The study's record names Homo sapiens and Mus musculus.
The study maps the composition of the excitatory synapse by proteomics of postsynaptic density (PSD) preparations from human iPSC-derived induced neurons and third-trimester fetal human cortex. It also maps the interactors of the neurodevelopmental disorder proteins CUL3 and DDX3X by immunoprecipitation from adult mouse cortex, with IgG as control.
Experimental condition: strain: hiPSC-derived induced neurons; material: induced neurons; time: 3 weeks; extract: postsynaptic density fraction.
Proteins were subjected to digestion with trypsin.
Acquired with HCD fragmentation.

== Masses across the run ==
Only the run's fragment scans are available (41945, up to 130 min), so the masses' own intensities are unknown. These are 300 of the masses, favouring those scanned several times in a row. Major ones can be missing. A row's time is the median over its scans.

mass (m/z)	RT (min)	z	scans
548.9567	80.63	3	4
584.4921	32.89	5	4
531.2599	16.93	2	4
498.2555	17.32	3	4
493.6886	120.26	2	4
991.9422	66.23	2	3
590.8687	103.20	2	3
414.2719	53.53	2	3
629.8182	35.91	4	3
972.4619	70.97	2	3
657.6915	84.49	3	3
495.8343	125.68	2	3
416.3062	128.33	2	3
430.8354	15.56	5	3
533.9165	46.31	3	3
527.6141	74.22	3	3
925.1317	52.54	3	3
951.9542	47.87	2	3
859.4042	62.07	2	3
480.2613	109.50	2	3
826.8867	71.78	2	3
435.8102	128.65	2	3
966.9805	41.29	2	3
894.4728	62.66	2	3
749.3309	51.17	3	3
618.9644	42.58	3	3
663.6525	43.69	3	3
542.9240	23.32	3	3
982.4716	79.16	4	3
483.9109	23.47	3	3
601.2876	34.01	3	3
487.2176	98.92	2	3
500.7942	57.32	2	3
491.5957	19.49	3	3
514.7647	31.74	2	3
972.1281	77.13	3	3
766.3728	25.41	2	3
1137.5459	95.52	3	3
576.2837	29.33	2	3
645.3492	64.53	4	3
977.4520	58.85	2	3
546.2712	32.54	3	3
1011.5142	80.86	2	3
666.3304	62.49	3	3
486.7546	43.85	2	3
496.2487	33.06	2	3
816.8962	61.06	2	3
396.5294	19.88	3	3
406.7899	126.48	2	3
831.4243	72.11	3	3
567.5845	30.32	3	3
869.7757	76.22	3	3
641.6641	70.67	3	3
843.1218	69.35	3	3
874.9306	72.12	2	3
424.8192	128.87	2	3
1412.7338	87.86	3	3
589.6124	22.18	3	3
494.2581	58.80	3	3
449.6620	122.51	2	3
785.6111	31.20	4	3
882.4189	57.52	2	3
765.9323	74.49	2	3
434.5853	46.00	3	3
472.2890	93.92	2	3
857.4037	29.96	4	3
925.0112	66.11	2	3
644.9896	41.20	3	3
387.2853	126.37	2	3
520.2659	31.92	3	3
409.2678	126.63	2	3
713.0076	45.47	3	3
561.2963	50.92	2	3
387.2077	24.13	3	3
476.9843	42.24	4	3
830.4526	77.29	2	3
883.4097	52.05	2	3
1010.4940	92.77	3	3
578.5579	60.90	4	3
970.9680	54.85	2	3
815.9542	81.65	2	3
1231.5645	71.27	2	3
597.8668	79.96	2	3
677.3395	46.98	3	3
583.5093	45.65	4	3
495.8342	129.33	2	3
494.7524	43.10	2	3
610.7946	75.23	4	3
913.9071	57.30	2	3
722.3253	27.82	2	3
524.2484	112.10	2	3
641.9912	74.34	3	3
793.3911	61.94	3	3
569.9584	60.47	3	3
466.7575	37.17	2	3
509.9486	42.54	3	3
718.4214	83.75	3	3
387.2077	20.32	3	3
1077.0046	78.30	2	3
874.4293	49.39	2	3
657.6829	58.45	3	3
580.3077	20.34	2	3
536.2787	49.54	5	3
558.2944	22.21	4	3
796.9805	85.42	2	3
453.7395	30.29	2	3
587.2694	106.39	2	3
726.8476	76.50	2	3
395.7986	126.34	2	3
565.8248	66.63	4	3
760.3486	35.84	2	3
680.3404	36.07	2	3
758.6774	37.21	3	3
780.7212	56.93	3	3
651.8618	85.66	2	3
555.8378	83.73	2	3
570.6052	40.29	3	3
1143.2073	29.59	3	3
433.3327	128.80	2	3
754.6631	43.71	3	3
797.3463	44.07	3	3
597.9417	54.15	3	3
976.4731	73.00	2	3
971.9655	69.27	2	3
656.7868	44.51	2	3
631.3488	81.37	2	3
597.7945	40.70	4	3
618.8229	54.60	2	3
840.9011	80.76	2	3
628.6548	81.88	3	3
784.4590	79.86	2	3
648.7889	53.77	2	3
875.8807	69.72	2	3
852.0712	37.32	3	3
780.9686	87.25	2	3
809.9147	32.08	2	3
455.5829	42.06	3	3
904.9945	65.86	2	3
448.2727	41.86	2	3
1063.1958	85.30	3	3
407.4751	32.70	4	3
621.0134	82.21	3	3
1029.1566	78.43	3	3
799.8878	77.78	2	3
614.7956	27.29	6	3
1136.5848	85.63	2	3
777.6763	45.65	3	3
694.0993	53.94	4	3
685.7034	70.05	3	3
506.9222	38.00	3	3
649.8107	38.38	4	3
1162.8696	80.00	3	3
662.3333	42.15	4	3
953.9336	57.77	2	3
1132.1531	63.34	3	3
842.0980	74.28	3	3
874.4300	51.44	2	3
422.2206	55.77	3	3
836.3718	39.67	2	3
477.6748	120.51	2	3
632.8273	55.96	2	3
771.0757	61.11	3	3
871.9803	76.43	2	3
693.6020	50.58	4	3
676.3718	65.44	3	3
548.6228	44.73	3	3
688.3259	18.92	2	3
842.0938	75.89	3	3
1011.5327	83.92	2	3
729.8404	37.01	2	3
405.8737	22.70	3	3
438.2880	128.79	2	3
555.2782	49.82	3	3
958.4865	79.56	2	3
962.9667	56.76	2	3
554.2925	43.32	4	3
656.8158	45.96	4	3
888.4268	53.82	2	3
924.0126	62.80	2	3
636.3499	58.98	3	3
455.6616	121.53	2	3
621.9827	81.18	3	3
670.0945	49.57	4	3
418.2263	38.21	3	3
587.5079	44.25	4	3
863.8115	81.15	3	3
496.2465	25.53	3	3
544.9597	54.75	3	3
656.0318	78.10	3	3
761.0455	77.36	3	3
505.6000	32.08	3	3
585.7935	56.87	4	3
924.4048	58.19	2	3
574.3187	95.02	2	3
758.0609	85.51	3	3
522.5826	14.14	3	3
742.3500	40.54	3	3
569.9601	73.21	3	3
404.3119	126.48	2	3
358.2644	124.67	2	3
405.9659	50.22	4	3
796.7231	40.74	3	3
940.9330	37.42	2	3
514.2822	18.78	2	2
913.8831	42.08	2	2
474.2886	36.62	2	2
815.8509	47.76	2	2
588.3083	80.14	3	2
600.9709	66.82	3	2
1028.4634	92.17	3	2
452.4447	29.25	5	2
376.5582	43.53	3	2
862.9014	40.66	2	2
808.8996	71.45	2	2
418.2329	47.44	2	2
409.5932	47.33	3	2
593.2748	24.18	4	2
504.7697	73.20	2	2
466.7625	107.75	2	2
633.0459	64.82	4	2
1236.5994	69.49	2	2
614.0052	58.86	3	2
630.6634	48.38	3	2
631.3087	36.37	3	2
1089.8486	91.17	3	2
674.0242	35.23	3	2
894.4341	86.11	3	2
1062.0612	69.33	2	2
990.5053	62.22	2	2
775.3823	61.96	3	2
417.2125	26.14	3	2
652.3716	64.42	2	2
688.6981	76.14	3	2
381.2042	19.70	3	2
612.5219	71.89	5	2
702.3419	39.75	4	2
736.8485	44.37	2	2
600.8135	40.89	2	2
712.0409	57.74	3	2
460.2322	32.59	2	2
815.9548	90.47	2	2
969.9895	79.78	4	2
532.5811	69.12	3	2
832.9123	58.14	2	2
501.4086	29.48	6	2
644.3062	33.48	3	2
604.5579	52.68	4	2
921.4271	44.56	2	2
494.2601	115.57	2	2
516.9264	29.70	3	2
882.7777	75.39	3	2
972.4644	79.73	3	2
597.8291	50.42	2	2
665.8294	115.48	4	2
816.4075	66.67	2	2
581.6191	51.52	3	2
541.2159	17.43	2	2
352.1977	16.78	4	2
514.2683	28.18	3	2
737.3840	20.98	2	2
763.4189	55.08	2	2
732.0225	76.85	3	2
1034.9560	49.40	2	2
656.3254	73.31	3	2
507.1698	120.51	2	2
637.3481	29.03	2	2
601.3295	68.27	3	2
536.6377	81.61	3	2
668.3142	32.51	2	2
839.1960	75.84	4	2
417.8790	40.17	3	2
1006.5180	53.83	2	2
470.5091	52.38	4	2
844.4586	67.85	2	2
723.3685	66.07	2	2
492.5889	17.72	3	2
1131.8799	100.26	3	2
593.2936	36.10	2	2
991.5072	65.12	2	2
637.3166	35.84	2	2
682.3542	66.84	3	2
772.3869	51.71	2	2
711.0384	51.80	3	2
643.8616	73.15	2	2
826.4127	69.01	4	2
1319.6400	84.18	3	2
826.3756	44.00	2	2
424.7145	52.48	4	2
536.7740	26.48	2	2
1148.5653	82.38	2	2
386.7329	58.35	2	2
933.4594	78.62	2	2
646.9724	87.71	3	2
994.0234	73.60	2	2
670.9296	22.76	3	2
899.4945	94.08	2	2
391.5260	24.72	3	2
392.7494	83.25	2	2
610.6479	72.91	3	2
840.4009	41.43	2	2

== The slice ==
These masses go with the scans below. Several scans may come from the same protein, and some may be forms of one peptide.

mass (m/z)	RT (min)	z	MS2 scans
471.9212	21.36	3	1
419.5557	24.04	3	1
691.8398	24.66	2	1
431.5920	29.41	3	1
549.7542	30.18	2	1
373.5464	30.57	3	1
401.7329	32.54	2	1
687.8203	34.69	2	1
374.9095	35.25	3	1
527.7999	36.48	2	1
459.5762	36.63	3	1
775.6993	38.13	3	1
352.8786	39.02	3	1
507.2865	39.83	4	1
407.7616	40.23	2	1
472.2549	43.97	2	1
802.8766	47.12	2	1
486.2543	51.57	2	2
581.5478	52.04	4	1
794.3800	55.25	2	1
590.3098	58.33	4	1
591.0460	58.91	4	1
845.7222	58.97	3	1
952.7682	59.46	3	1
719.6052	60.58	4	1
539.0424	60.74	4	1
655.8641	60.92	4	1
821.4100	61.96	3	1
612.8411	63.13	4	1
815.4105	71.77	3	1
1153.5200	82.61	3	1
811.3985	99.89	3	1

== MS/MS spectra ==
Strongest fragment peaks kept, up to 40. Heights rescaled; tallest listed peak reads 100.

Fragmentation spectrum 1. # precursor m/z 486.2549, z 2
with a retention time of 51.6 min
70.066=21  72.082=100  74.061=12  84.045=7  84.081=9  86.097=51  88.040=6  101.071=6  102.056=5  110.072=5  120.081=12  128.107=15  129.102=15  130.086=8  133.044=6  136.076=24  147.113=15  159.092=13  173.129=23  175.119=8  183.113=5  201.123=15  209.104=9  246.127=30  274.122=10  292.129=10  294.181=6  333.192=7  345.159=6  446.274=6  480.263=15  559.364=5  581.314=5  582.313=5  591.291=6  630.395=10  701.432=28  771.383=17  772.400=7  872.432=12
Best candidate: VTYQWFK
Probability correct: 0.99
Also possible: nothing close
Protein: MAM domain-containing glycosylphosphatidylinositol anchor protein 1 (MDGA1, Q8NFP4)
What each peak is: 147.113 [y1]; 294.181 [y2]; 480.263 [y3]; 771.383 [y5]; 872.432 [y6]; 201.123 [b2]; 129.102 [y1-H2O]; 130.086 [y1-NH3]; 591.291 [y4-NH3]; 183.113 [b2-H2O]; 173.129 [a2]; 292.129 [int YQ]; 72.082 [imm V]; 74.061 [imm T]; 84.045 [imm Q-NH3]; 84.081 [imm K-NH3]; 101.071 [imm Q]; 120.081 [imm F]; 136.076 [imm Y]; 159.092 [imm W]

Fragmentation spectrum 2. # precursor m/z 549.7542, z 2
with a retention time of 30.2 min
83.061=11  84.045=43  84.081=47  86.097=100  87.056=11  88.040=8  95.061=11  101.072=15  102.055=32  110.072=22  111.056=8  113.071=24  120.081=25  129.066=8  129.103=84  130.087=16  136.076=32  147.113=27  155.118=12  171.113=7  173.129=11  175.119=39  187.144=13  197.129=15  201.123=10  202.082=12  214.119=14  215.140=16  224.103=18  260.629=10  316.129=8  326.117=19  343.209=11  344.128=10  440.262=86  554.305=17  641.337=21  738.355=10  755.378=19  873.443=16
Best candidate: C(+39.99)TVNSNPPAR
Probability correct: 0.70
Also possible: another sequence or form [0.30]
Protein: MAM domain-containing glycosylphosphatidylinositol anchor protein 1 (MDGA1, Q8NFP4), if the peptide is right
What each peak is: 175.119 [y1]; 343.209 [y3]; 440.262 [y4]; 554.305 [y5]; 641.337 [y6]; 755.378 [y7]; 344.128 [b3]; 738.355 [y7-NH3]; 326.117 [b3-H2O]; 316.129 [a3]; 87.056 [imm N]

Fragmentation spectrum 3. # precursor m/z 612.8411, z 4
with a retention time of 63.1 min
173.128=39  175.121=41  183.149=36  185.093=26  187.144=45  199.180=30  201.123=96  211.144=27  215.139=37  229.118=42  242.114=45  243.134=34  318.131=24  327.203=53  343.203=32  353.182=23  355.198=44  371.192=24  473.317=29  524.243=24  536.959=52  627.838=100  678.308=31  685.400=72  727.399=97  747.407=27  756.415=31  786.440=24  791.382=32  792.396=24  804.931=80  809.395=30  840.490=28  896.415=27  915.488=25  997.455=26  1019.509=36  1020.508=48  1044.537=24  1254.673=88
Best candidate: VDKEAALLPSGLPLEETPDGKLR
Probability correct: 0.99
Also possible: nothing close
Protein: MAM domain-containing glycosylphosphatidylinositol anchor protein 1 (MDGA1, Q8NFP4)
What each peak is: 175.121 [y1]; 473.317 [y4]; 685.400 [y6]; 786.440 [y7]; 915.488 [y8]; 1044.537 [y9]; 1254.673 [y11]; 627.838 [y11^2]; 756.415 [y14^2]; 804.931 [y15^2]; 536.959 [y15^3]; 343.203 [b3]; 727.399 [b7]; 840.490 [b8]; 747.407 [y14-H2O^2]; 355.198 [b7-H2O^2]; 183.149 [int LP-CO]; 185.093 [int PS]; 211.144 [int LP]; 215.139 [int LE-CO]; 242.114 [int PSG]; 243.134 [int LE]

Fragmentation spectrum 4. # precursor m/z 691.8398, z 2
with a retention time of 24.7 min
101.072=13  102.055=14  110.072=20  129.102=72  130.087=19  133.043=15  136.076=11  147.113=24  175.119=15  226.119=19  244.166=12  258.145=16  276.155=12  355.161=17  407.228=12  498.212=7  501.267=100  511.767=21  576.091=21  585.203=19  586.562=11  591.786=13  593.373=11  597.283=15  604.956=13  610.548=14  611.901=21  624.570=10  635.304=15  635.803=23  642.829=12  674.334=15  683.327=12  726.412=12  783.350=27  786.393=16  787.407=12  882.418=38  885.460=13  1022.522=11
Best candidate: LSC(+57.02)HVDAVPQEK
Probability correct: 0.99
Also possible: nothing close
Protein: MAM domain-containing glycosylphosphatidylinositol anchor protein 1 (MDGA1, Q8NFP4)
What each peak is: 147.113 [y1]; 276.155 [y2]; 501.267 [y4]; 786.393 [y7]; 885.460 [y8]; 1022.522 [y9]; 511.767 [y9^2]; 591.786 [y10^2]; 635.304 [y11^2]; 498.212 [b4]; 597.283 [b5]; 783.350 [b7]; 882.418 [b8]; 129.102 [y1-H2O]; 130.087 [y1-NH3]; 258.145 [y2-H2O]; 683.327 [prec-NH3^2]; 226.119 [int PQ]; 355.161 [int PQE]; 101.072 [imm Q]; 102.055 [imm E]; 110.072 [imm H]; 133.043 [imm C(cam)]; 635.803 [y11^2 iso1]

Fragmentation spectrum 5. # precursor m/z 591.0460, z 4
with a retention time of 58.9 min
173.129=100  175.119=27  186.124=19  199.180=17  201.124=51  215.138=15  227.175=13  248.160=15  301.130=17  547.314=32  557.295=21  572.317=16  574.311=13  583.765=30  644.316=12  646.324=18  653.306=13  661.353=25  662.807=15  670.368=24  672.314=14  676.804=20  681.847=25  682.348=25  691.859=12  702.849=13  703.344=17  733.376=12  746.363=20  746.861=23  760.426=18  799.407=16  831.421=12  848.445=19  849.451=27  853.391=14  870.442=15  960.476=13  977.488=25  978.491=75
Best candidate: HAGGLGLAEREAEAEAEGYFRK
Probability correct: 0.60
Also possible: another sequence or form [0.40]
Protein: Phospholipid phosphatase-related protein type 3 (PLPPR3, Q6T4P5), if the peptide is right
What each peak is: 670.368 [y5]; 799.407 [y6]; 870.442 [y7]; 646.324 [b13^2]; 681.847 [b14^2]; 746.363 [b15^2]; 682.348 [b14^2 iso1]; 746.861 [b15^2 iso1]

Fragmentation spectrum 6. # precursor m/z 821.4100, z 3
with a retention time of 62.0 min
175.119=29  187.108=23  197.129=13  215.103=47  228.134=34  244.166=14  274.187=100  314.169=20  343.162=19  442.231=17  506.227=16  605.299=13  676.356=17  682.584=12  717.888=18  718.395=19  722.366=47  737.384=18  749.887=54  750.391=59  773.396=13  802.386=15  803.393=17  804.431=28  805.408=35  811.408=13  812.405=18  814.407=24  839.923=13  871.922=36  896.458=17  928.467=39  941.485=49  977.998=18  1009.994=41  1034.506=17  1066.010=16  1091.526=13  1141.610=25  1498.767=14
Best candidate: VDVQYLDEPM(+15.99)LTVHQTVSDVR isolated at M+2
Probability correct: 0.99
Also possible: nothing close
Protein: MAM domain-containing glycosylphosphatidylinositol anchor protein 1 (MDGA1, Q8NFP4)
What each peak is: 175.119 [y1]; 274.187 [y2]; 676.356 [y6]; 804.431 [y7]; 941.485 [y8]; 1141.610 [y10]; 1498.767 [y13]; 749.887 [y13^2]; 814.407 [y14^2]; 871.922 [y15^2]; 928.467 [y16^2]; 1009.994 [y17^2]; 215.103 [b2]; 314.169 [b3]; 442.231 [b4]; 605.299 [b5]; 717.888 [y13-CH4SO^2]; 805.408 [y14-H2O^2]; 839.923 [y15-CH4SO^2]; 977.998 [y17-CH4SO^2]; 187.108 [a2]; 228.134 [int VQ]; 343.162 [int DVQ]; 506.227 [int DVQY]; 718.395 [y13-CH4SO^2 iso1]; 750.391 [y13^2 iso1]

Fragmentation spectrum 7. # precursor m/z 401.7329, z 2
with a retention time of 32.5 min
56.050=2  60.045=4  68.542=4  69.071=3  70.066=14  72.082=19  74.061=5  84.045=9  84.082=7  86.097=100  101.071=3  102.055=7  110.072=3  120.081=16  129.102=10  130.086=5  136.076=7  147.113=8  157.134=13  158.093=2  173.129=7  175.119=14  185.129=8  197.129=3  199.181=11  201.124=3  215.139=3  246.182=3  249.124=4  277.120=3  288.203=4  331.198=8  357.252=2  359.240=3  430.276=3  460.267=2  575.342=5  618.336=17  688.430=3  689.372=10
Best candidate: IASAVWR
Probability correct: 0.95
Also possible: nothing close
Protein: MAM domain-containing glycosylphosphatidylinositol anchor protein 1 (MDGA1, Q8NFP4)
What each peak is: 175.119 [y1]; 460.267 [y3]; 618.336 [y5]; 689.372 [y6]; 185.129 [b2]; 158.093 [y1-NH3]; 157.134 [a2]; 60.045 [imm S]; 72.082 [imm V]; 86.097 [imm L/I]

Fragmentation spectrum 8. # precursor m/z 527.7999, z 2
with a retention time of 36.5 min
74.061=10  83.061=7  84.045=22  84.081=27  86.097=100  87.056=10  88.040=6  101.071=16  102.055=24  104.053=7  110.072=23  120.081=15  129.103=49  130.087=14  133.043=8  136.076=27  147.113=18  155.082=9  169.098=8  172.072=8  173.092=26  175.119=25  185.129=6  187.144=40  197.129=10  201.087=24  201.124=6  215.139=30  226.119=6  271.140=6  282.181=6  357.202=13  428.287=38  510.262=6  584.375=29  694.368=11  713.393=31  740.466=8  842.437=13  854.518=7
Best candidate: AENGVGVPAIK
Probability correct: 0.99
Also possible: nothing close
Protein: MAM domain-containing glycosylphosphatidylinositol anchor protein 1 (MDGA1, Q8NFP4)
What each peak is: 147.113 [y1]; 428.287 [y4]; 584.375 [y6]; 740.466 [y8]; 854.518 [y9]; 201.087 [b2]; 129.103 [y1-H2O]; 130.087 [y1-NH3]; 173.092 [a2]; 271.140 [int NGV]; 282.181 [int PAI]; 84.045 [imm E-H2O]; 84.081 [imm K-NH3]; 86.097 [imm L/I]; 87.056 [imm N]; 102.055 [imm E]

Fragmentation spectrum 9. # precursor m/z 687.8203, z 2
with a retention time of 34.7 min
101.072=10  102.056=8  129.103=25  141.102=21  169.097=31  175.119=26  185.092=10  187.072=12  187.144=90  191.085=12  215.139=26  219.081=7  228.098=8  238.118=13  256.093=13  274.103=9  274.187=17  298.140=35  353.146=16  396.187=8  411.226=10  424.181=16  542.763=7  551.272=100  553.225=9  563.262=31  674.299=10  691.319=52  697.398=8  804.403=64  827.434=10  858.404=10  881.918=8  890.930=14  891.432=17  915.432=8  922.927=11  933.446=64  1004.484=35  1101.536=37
Best candidate: EGSPAELQC(+57.02)EVR
Probability correct: 0.99
Also possible: nothing close
Protein: MAM domain-containing glycosylphosphatidylinositol anchor protein 1 (MDGA1, Q8NFP4)
What each peak is: 175.119 [y1]; 274.187 [y2]; 563.262 [y4]; 691.319 [y5]; 804.403 [y6]; 933.446 [y7]; 1004.484 [y8]; 1101.536 [y9]; 551.272 [y9^2]; 187.072 [b2]; 274.103 [b3]; 674.299 [y5-NH3]; 915.432 [y7-H2O]; 542.763 [y9-NH3^2]; 256.093 [b3-H2O]; 353.146 [b4-H2O]; 424.181 [b5-H2O]; 553.225 [b6-H2O]; 102.056 [a1]; 141.102 [int PA-CO]; 169.097 [int PA]; 185.092 [int SP]; 298.140 [int PAE]; 411.226 [int PAEL]; 101.072 [imm Q]

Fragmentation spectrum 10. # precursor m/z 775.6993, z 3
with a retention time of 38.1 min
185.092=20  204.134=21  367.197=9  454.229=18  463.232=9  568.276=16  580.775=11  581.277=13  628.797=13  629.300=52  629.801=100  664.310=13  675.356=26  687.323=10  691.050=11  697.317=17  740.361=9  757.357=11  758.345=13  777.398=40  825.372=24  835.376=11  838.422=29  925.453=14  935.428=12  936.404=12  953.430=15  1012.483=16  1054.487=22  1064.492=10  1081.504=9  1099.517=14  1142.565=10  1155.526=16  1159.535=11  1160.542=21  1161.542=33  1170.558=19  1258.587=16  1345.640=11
Best candidate: RGFLGSGYSSSATTQQENSYGK
Probability correct: 0.99
Also possible: nothing close
Protein: Synemin (SYNM, O15061)
What each peak is: 204.134 [y2]; 367.197 [y3]; 454.229 [y4]; 568.276 [y5]; 697.317 [y6]; 825.372 [y7]; 953.430 [y8]; 1054.487 [y9]; 1155.526 [y10]; 675.356 [b7]; 838.422 [b8]; 925.453 [b9]; 463.232 [b9^2]; 1012.483 [b10]; 1099.517 [b11]; 1170.558 [b12]; 935.428 [y8-H2O]; 936.404 [y8-NH3]; 1081.504 [b11-H2O]; 1142.565 [a12]

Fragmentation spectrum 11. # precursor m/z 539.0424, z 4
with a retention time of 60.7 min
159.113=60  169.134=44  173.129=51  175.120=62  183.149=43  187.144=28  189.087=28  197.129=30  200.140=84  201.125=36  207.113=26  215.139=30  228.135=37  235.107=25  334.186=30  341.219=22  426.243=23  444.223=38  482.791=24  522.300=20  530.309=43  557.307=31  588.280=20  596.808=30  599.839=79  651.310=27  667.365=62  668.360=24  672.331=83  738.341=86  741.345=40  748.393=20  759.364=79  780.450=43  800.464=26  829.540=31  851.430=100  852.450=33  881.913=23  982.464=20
Best candidate: SREAIDSPVSFLALHNQIR
Probability correct: 0.99
Also possible: nothing close
Protein: Regulator of nonsense transcripts 1 (UPF1, Q92900)
What each peak is: 175.120 [y1]; 530.309 [y4]; 667.365 [y5]; 334.186 [y5^2]; 780.450 [y6]; 426.243 [y7^2]; 482.791 [y8^2]; 599.839 [y10^2]; 444.223 [b4]; 557.307 [b5]; 672.331 [b6]; 759.364 [b7]; 741.345 [b7-H2O]

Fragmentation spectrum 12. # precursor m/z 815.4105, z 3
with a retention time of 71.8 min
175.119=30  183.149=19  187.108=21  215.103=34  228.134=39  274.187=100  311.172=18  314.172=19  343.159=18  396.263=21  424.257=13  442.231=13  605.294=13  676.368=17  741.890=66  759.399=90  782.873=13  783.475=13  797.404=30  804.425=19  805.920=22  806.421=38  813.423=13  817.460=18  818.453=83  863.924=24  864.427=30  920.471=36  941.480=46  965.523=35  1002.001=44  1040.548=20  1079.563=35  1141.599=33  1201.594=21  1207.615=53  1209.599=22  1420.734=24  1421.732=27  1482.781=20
Best candidate: VDVQYLDEPMLTVHQTVSDVR
Probability correct: 0.99
Also possible: nothing close
Protein: MAM domain-containing glycosylphosphatidylinositol anchor protein 1 (MDGA1, Q8NFP4)
What each peak is: 175.119 [y1]; 274.187 [y2]; 676.368 [y6]; 804.425 [y7]; 941.480 [y8]; 1040.548 [y9]; 1141.599 [y10]; 1482.781 [y13]; 741.890 [y13^2]; 806.421 [y14^2]; 863.924 [y15^2]; 920.471 [y16^2]; 1002.001 [y17^2]; 215.103 [b2]; 314.172 [b3]; 442.231 [b4]; 605.294 [b5]; 797.404 [y14-H2O^2]; 187.108 [a2]; 228.134 [int VQ]; 343.159 [int DVQ]; 864.427 [y15^2 iso1]
Looks chimeric with: LPGGVQNFPQFSALR/2 at m/z 815.94, with 424.257 [b5]; 813.423 [b8]; 818.453 [y7]; 965.523 [y8]; 1079.563 [y9]; 1420.734 [y13]

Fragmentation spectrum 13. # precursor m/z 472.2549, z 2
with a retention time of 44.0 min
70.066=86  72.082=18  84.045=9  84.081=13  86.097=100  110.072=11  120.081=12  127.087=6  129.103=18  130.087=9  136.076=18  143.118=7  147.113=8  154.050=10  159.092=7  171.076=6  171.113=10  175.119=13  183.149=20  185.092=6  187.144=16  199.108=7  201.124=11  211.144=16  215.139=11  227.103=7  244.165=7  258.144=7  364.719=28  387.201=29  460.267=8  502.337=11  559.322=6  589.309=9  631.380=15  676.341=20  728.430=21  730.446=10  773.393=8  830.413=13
Best candidate: LGPSEVWR
Probability correct: 0.99
Also possible: nothing close
Protein: Synemin (SYNM, O15061)
What each peak is: 175.119 [y1]; 460.267 [y3]; 589.309 [y4]; 676.341 [y5]; 773.393 [y6]; 387.201 [y6^2]; 830.413 [y7]; 171.113 [b2]; 143.118 [a2]; 185.092 [int PS]; 70.066 [imm P]; 72.082 [imm V]; 84.045 [imm E-H2O]; 86.097 [imm L/I]; 159.092 [imm W]

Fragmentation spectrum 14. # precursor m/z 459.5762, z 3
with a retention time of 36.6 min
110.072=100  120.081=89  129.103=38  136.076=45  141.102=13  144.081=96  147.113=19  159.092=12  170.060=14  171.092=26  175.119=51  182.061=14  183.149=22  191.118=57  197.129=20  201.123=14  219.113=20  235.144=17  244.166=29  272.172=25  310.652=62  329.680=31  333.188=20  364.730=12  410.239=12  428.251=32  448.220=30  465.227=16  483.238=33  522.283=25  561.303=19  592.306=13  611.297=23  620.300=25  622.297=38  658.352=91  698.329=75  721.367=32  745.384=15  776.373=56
Best candidate: HMTIHVPLDASR
Probability correct: 0.99
Also possible: nothing close
Protein: Phospholipid phosphatase-related protein type 3 (PLPPR3, Q6T4P5)
What each peak is: 175.119 [y1]; 333.188 [y3]; 448.220 [y4]; 561.303 [y5]; 658.352 [y6]; 329.680 [y6^2]; 483.238 [b4]; 620.300 [b5]; 310.652 [b5^2]; 465.227 [b4-H2O]; 592.306 [a5]; 110.072 [imm H]

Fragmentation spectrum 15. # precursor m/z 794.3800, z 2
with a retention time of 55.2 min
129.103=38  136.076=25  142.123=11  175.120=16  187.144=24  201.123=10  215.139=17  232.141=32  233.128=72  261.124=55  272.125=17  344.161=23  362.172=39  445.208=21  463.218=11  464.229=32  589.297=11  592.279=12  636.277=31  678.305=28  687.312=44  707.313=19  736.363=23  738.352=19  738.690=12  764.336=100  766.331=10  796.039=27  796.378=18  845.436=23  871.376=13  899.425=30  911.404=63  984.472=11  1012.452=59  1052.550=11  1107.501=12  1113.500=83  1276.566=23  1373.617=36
Best candidate: LTPYTTFGAGDMASR
Probability correct: 0.99
Also possible: nothing close
Protein: MAM domain-containing glycosylphosphatidylinositol anchor protein 1 (MDGA1, Q8NFP4)
What each peak is: 175.120 [y1]; 464.229 [y4]; 636.277 [y6]; 707.313 [y7]; 764.336 [y8]; 911.404 [y9]; 1012.452 [y10]; 1113.500 [y11]; 1276.566 [y12]; 1373.617 [y13]; 687.312 [y13^2]; 215.139 [b2]; 678.305 [y13-H2O^2]; 187.144 [a2]; 233.128 [int PY-CO]; 261.124 [int PY]; 344.161 [int TPY-H2O]; 362.172 [int TPY]; 463.218 [int TPYT]; 136.076 [imm Y]

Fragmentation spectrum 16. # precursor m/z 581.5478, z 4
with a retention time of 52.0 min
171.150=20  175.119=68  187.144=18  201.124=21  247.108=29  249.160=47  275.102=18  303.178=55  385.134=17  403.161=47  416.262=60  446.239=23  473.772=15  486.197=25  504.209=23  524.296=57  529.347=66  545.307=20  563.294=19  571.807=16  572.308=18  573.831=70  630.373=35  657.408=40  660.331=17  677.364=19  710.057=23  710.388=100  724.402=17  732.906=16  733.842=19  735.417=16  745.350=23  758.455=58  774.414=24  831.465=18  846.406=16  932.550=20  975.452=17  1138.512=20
Best candidate: EGDTLM(+15.99)LQC(+57.02)LVTGHPRPQVR
Probability correct: 0.90
Also possible: nothing close
Protein: MAM domain-containing glycosylphosphatidylinositol anchor protein 1 (MDGA1, Q8NFP4)
What each peak is: 175.119 [y1]; 473.772 [y8^2]; 524.296 [y9^2]; 573.831 [y10^2]; 630.373 [y11^2]; 710.388 [y12^2]; 774.414 [y13^2]; 385.134 [b4-H2O]
Looks chimeric with: YLAEKYEWDVAEAR/3 at m/z 581.62, with 446.239 [y4]; 545.307 [y5]; 660.331 [y6]; 975.452 [y8]

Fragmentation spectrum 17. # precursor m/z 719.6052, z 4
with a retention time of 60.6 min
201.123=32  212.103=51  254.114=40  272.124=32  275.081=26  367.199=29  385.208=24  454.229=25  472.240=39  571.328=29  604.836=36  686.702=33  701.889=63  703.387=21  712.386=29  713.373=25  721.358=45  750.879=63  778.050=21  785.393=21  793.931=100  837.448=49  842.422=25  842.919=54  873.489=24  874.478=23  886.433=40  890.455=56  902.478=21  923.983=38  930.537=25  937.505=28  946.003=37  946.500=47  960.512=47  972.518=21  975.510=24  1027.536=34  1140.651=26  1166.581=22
Best candidate: GVNC(+57.02)IDYYSGGDKPYLISGADDRLVK
Probability correct: 0.60
Also possible: another sequence or form [0.40]
Protein: Coatomer subunit beta' (COPB2, P35606), if the peptide is right
What each peak is: 873.489 [y8]; 960.512 [y9]; 902.478 [y17^2]; 946.003 [y18^2]; 1027.536 [y19^2]; 1166.581 [y21^2]; 778.050 [y21^3]; 472.240 [y9-NH3^2]; 254.114 [b3-NH3]; 946.500 [y18^2 iso1]

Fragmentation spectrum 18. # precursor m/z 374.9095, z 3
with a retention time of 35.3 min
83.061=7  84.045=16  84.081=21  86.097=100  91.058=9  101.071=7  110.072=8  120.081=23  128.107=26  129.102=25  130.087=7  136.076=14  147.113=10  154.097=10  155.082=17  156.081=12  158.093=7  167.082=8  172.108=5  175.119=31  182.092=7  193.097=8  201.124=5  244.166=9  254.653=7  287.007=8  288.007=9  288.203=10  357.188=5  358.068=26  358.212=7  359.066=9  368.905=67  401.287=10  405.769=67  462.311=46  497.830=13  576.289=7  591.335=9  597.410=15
Best candidate: QALGRPVLLR
Probability correct: 0.99
Also possible: nothing close
Protein: MAM domain-containing glycosylphosphatidylinositol anchor protein 1 (MDGA1, Q8NFP4)
What each peak is: 175.119 [y1]; 288.203 [y2]; 401.287 [y3]; 597.410 [y5]; 405.769 [y7^2]; 462.311 [y8^2]; 497.830 [y9^2]; 158.093 [y1-NH3]; 182.092 [b2-H2O]; 254.653 [b5-H2O^2]; 101.071 [a1]; 172.108 [a2]; 368.905 [prec-H2O^3]; 84.045 [imm Q-NH3]; 86.097 [imm L/I]

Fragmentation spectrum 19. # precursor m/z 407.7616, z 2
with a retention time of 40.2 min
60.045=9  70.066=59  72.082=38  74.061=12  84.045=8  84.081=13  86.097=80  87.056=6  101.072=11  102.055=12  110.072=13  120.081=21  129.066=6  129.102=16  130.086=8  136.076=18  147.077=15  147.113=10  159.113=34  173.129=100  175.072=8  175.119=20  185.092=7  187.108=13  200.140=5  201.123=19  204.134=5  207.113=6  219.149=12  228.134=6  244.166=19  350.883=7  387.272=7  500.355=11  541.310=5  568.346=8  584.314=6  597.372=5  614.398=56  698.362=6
Best candidate: TVNLLVR
Probability correct: 0.99
Also possible: nothing close
Protein: MAM domain-containing glycosylphosphatidylinositol anchor protein 1 (MDGA1, Q8NFP4)
What each peak is: 175.119 [y1]; 387.272 [y3]; 500.355 [y4]; 614.398 [y5]; 201.123 [b2]; 597.372 [y5-NH3]; 74.061 [a1]; 173.129 [a2]; 200.140 [int NL-CO]; 228.134 [int NL]; 72.082 [imm V]; 86.097 [imm L/I]; 87.056 [imm N]

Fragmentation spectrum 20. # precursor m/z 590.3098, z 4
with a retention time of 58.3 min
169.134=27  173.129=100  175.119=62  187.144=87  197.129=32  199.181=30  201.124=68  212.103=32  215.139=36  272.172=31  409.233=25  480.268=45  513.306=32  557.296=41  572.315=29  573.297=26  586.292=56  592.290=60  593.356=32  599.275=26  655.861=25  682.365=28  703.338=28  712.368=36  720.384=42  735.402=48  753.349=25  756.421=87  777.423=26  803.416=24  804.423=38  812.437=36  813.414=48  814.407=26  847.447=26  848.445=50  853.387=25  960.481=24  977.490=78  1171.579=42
Best candidate: TIKVWQLGSSSPNFTLEGHEK
Probability correct: 0.90
Also possible: nothing close
Protein: Coatomer subunit beta' (COPB2, P35606)
What each peak is: 599.275 [y5]; 712.368 [y6]; 813.414 [y7]; 960.481 [y8]; 1171.579 [y10]; 586.292 [y10^2]; 215.139 [b2]; 197.129 [b2-H2O]; 187.144 [a2]

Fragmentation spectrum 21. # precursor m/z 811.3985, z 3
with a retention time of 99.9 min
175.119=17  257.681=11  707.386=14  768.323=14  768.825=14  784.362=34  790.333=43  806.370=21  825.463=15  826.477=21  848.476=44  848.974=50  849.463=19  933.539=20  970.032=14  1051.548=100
Best candidate: unknown

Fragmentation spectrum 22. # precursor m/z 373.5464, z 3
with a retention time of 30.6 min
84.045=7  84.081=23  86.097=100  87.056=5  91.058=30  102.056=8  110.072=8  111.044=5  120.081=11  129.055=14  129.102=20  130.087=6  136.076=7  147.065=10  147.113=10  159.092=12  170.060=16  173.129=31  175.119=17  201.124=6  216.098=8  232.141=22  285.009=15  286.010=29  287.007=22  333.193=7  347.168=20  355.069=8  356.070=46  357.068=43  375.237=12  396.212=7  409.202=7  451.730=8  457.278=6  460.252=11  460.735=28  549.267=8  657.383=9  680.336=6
Best candidate: SKQLISEWK
Probability correct: 0.99
Also possible: nothing close
Protein: Phospholipid phosphatase-related protein type 3 (PLPPR3, Q6T4P5)
What each peak is: 147.113 [y1]; 333.193 [y2]; 549.267 [y4]; 457.278 [b4]; 129.102 [y1-H2O]; 130.087 [y1-NH3]; 84.045 [imm E-H2O]; 84.081 [imm K-NH3]; 86.097 [imm L/I]; 102.056 [imm E]; 159.092 [imm W]

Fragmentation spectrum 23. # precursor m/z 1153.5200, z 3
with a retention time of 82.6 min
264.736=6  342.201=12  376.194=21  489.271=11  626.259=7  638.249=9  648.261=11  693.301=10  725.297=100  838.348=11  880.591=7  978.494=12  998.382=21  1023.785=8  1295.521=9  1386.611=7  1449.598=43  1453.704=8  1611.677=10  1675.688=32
Best candidate: EVIFLGPAPAC(+57.02)PEAWGSPEPGPAESSADM(+15.99)DGSGR isolated at M+1
Probability correct: 0.60
Also possible: another sequence or form [0.40]
Protein: Synemin (SYNM, O15061), if the peptide is right
What each peak is: 376.194 [y4]; 638.249 [y6]; 998.382 [y10]; 1295.521 [y13]; 648.261 [y13^2]; 1449.598 [y15]; 725.297 [y15^2]; 1675.688 [y17]; 838.348 [y17^2]; 342.201 [b3]; 489.271 [b4]; 693.301 [y15-CH4SO^2]; 626.259 [int PAC(+57.02)PEA]

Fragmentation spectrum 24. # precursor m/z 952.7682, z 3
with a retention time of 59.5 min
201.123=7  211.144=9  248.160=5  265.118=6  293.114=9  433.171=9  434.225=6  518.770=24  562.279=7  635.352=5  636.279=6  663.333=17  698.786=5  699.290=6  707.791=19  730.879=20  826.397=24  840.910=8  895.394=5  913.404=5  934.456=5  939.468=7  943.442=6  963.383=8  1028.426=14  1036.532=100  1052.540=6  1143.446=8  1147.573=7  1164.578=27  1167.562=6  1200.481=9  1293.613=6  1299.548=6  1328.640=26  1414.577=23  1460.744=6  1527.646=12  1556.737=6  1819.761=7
Best candidate: GSDTLSHSQDN(+0.98)GVDIYEPLYTQGETK isolated at M+1
Probability correct: 0.90
Also possible: nothing close
Protein: MAM domain-containing glycosylphosphatidylinositol anchor protein 1 (MDGA1, Q8NFP4)
What each peak is: 248.160 [y2]; 434.225 [y4]; 562.279 [y5]; 663.333 [y6]; 826.397 [y7]; 939.468 [y8]; 1036.532 [y9]; 518.770 [y9^2]; 1328.640 [y11]; 1556.737 [y13]; 913.404 [b9]; 1028.426 [b10]; 1143.446 [b11]; 1200.481 [b12]; 1299.548 [b13]; 1414.577 [b14]; 707.791 [b14^2]; 1527.646 [b15]; 1819.761 [b17]; 1147.573 [y10-H2O]; 895.394 [b9-H2O]; 698.786 [b14-H2O^2]; 201.123 [int LS]; 211.144 [int PL]; 265.118 [int YT]; 293.114 [int YE]; 699.290 [b14-H2O^2 iso1]

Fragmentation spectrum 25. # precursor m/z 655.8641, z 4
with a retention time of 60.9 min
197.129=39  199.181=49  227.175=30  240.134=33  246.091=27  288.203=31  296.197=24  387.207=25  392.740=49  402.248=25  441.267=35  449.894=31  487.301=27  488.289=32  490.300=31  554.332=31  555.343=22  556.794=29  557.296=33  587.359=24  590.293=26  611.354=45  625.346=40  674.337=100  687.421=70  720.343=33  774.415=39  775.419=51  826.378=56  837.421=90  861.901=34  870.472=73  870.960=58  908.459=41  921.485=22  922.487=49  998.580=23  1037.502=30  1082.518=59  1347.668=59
Best candidate: FKGQLLPPPPVVPAAAEAPDHAELR
Probability correct: 0.90
Also possible: nothing close
Protein: MAM domain-containing glycosylphosphatidylinositol anchor protein 1 (MDGA1, Q8NFP4)
What each peak is: 288.203 [y2]; 625.346 [y5]; 837.421 [y7]; 908.459 [y8]; 1037.502 [y9]; 590.293 [y11^2]; 1347.668 [y13]; 674.337 [y13^2]; 449.894 [y13^3]; 687.421 [b6]; 392.740 [b7^2]; 441.267 [b8^2]; 197.129 [int PV]; 199.181 [int LL-CO]; 227.175 [int LL]; 240.134 [int PAA]; 296.197 [int PVV]; 488.289 [int PPPPV]; 490.300 [int PPPVV]; 587.359 [int PPPPVV]

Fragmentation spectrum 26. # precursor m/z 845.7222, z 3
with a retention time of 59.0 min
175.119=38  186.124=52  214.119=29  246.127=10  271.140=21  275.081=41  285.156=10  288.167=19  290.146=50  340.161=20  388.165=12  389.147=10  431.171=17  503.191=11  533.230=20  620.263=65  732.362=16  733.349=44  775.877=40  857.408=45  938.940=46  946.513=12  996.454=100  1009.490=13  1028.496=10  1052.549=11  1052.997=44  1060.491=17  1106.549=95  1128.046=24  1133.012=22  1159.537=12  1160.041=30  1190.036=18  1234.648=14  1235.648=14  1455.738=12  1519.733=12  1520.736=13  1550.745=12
Best candidate: GVNC(+57.02)IDYYSGGDKPYLISGADDR
Probability correct: 0.99
Also possible: nothing close
Protein: Coatomer subunit beta' (COPB2, P35606)
What each peak is: 175.119 [y1]; 290.146 [y2]; 533.230 [y5]; 620.263 [y6]; 733.349 [y7]; 1009.490 [y9]; 1106.549 [y10]; 1234.648 [y11]; 732.362 [y14^2]; 1550.745 [y15]; 775.877 [y15^2]; 857.408 [y16^2]; 938.940 [y17^2]; 996.454 [y18^2]; 1052.997 [y19^2]; 1133.012 [y20^2]; 1190.036 [y21^2]; 271.140 [b3]; 431.171 [b4]; 186.124 [int VN-CO]; 214.119 [int VN]; 275.081 [int NC(+57.02)]; 388.165 [int NC(+57.02)I]; 389.147 [int C(+57.02)ID]; 503.191 [int NC(+57.02)ID]; 1235.648 [y11 iso1]

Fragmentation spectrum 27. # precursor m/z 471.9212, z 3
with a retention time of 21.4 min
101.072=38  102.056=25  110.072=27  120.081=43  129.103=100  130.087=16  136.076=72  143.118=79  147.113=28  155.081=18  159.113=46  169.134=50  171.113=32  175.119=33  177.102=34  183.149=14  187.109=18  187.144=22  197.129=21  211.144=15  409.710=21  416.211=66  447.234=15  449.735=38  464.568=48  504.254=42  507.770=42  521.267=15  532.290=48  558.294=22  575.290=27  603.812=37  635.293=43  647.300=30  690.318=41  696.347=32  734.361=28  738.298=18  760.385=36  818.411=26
Best candidate: GLQTPVKDAGGGTGR
Probability correct: 0.99
Also possible: nothing close
Protein: Synemin (SYNM, O15061)
What each peak is: 175.119 [y1]; 447.234 [y5]; 504.254 [y6]; 575.290 [y7]; 690.318 [y8]; 818.411 [y9]; 409.710 [y9^2]; 507.770 [y11^2]; 558.294 [y12^2]; 171.113 [b2]; 143.118 [a2]; 101.072 [imm Q]

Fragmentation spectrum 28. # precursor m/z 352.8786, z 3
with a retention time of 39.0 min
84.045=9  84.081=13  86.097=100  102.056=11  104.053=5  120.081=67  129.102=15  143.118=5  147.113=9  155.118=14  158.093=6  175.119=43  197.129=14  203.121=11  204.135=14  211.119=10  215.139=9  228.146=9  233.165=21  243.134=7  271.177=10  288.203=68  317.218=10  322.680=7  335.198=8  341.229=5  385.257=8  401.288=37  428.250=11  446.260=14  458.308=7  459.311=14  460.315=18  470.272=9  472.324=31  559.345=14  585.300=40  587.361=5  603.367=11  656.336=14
Best candidate: ARLEDALLR
Probability correct: 0.99
Also possible: nothing close
Protein: Synemin (SYNM, O15061)
What each peak is: 175.119 [y1]; 288.203 [y2]; 401.288 [y3]; 472.324 [y4]; 228.146 [b2]; 341.229 [b3]; 470.272 [b4]; 585.300 [b5]; 656.336 [b6]; 158.093 [y1-NH3]; 271.177 [y2-NH3]; 211.119 [b2-NH3]; 215.139 [int LE-CO]; 243.134 [int LE]; 84.045 [imm E-H2O]; 86.097 [imm L/I]; 102.056 [imm E]

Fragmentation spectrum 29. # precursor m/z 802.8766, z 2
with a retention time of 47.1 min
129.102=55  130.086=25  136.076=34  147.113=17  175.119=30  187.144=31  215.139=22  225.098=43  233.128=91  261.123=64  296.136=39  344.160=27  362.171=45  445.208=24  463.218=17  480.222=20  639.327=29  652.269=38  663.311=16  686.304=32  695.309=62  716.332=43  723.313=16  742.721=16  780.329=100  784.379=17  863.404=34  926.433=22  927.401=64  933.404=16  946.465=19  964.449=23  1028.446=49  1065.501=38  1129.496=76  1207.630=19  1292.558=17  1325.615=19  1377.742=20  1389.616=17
Best candidate: LTPYTTFGAGDM(+15.99)ASR isolated at M+1
Probability correct: 0.99
Also possible: nothing close
Protein: MAM domain-containing glycosylphosphatidylinositol anchor protein 1 (MDGA1, Q8NFP4)
What each peak is: 175.119 [y1]; 480.222 [y4]; 652.269 [y6]; 723.313 [y7]; 780.329 [y8]; 927.401 [y9]; 1028.446 [y10]; 1129.496 [y11]; 1292.558 [y12]; 1389.616 [y13]; 695.309 [y13^2]; 215.139 [b2]; 716.332 [y8-CH4SO]; 863.404 [y9-CH4SO]; 964.449 [y10-CH4SO]; 1065.501 [y11-CH4SO]; 1325.615 [y13-CH4SO]; 663.311 [y13-CH4SO^2]; 686.304 [y13-H2O^2]; 187.144 [a2]; 233.128 [int PY-CO]; 261.123 [int PY]; 344.160 [int TPY-H2O]; 362.171 [int TPY]; 463.218 [int TPYT]; 136.076 [imm Y]

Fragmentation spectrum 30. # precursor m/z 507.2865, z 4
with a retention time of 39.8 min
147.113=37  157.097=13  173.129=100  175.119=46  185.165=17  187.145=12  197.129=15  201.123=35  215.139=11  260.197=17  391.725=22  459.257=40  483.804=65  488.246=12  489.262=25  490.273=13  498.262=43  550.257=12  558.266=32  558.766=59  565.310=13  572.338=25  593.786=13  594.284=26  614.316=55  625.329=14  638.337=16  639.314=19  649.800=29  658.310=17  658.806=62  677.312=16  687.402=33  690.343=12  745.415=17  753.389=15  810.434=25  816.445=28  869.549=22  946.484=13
Best candidate: KLEEGGPVYSPPAEVVVKK
Probability correct: 0.90
Also possible: nothing close
Protein: Mitochondrial proton/calcium exchanger protein (LETM1, O95202)
What each peak is: 147.113 [y1]; 869.549 [y8]; 483.804 [y9^2]; 614.316 [b6]; 810.434 [b8]
Looks chimeric with: KSTAALEEDAQILK/3 at m/z 506.28, with 260.197 [y2]; 459.257 [b5]; 572.338 [b6]; 687.402 [y6]; 816.445 [y7]

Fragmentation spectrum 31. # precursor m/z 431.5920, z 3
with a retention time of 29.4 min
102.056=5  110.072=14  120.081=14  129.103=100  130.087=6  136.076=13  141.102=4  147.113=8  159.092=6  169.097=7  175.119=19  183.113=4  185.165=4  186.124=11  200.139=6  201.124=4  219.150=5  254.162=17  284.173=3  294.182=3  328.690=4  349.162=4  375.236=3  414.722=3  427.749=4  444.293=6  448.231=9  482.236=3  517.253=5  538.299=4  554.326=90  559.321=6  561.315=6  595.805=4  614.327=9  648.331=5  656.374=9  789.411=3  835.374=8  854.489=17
Best candidate: GKPRPPVLWSR
Probability correct: 0.99
Also possible: nothing close
Protein: MAM domain-containing glycosylphosphatidylinositol anchor protein 1 (MDGA1, Q8NFP4)
What each peak is: 175.119 [y1]; 448.231 [y3]; 561.315 [y4]; 854.489 [y7]; 427.749 [y7^2]; 554.326 [y9^2]; 186.124 [b2]; 169.097 [b2-NH3]; 294.182 [int PPV]; 159.092 [imm W]

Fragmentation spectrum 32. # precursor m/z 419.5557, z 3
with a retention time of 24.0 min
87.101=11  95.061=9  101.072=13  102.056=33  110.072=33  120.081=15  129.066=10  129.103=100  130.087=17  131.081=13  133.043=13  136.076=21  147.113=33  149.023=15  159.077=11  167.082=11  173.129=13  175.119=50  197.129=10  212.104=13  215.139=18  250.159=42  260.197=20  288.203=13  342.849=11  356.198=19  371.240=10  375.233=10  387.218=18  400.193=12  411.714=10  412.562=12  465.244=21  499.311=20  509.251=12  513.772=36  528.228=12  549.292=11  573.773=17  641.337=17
Best candidate: ASAPSLDDPARR isolated at M+1
Probability correct: 0.85
Also possible: another sequence or form [0.15]
Protein: Phospholipid phosphatase-related protein type 3 (PLPPR3, Q6T4P5)
What each peak is: 175.119 [y1]; 499.311 [y4]; 250.159 [y4^2]; 465.244 [y8^2]; 513.772 [y9^2]; 342.849 [y9^3]; 549.292 [y10^2]; 159.077 [b2]; 212.104 [b3-H2O]; 131.081 [a2]; 528.228 [int PSLDD]

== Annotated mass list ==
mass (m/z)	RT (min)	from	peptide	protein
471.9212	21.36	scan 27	GLQTPVKDAGGGTGR	SYNM
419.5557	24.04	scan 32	ASAPSLDDPARR isolated at M+1	PLPPR3
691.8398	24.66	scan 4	LSC(+57.02)HVDAVPQEK	MDGA1
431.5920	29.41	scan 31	GKPRPPVLWSR	MDGA1
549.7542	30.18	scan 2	C(+39.99)TVNSNPPAR (uncertain)	MDGA1, if the peptide is right
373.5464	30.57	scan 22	SKQLISEWK	PLPPR3
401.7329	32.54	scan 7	IASAVWR	MDGA1
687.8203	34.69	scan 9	EGSPAELQC(+57.02)EVR	MDGA1
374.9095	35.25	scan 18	QALGRPVLLR	MDGA1
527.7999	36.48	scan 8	AENGVGVPAIK	MDGA1
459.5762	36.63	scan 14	HMTIHVPLDASR	PLPPR3
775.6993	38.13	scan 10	RGFLGSGYSSSATTQQENSYGK	SYNM
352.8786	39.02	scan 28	ARLEDALLR	SYNM
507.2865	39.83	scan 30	KLEEGGPVYSPPAEVVVKK	LETM1
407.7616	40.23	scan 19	TVNLLVR	MDGA1
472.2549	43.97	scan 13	LGPSEVWR	SYNM
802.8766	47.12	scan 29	LTPYTTFGAGDM(+15.99)ASR isolated at M+1	MDGA1
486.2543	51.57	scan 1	VTYQWFK	MDGA1
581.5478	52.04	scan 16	EGDTLM(+15.99)LQC(+57.02)LVTGHPRPQVR	MDGA1
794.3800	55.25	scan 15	LTPYTTFGAGDMASR	MDGA1
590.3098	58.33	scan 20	TIKVWQLGSSSPNFTLEGHEK	COPB2
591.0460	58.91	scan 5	HAGGLGLAEREAEAEAEGYFRK (uncertain)	PLPPR3, if the peptide is right
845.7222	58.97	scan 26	GVNC(+57.02)IDYYSGGDKPYLISGADDR	COPB2
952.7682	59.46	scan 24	GSDTLSHSQDN(+0.98)GVDIYEPLYTQGETK isolated at M+1	MDGA1
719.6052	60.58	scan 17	GVNC(+57.02)IDYYSGGDKPYLISGADDRLVK (uncertain)	COPB2, if the peptide is right
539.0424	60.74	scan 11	SREAIDSPVSFLALHNQIR	UPF1
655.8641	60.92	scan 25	FKGQLLPPPPVVPAAAEAPDHAELR	MDGA1
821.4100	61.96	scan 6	VDVQYLDEPM(+15.99)LTVHQTVSDVR isolated at M+2	MDGA1
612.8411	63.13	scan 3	VDKEAALLPSGLPLEETPDGKLR	MDGA1
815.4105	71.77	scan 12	VDVQYLDEPMLTVHQTVSDVR	MDGA1
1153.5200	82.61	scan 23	EVIFLGPAPAC(+57.02)PEAWGSPEPGPAESSADM(+15.99)DGSGR isolated at M+1 (uncertain)	SYNM, if the peptide is right
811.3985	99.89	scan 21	unknown	-

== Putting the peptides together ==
- Scans 1, 3, 4, 6, 7, 8, 9, 12, 15, 16, 18, 19, 24, 25, 29 and 31: 14 peptides of MAM domain-containing glycosylphosphatidylinositol anchor protein 1 (MDGA1, Q8NFP4). These scans cover residues 52-71, 110-120, 124-144, 172-197, 321-327, 355-373, 455-500, 550-559, 570-601 and 721-735 of its 955 residues. Scan 2 may belong here too.
- Scans 10, 13, 27 and 28: 4 peptides of Synemin (SYNM, O15061). These scans cover residues 249-257, 396-417, 595-609 and 1129-1136 of its 1565 residues. Scan 23 may belong here too.
- Scans 14, 22 and 32: 3 peptides of Phospholipid phosphatase-related protein type 3 (PLPPR3, Q6T4P5). These scans cover residues 380-412 of its 718 residues. Scan 5 may belong here too.
- Scans 20 and 26: 2 peptides of Coatomer subunit beta' (COPB2, P35606). These scans cover residues 166-209 of its 906 residues. Scan 17 may belong here too.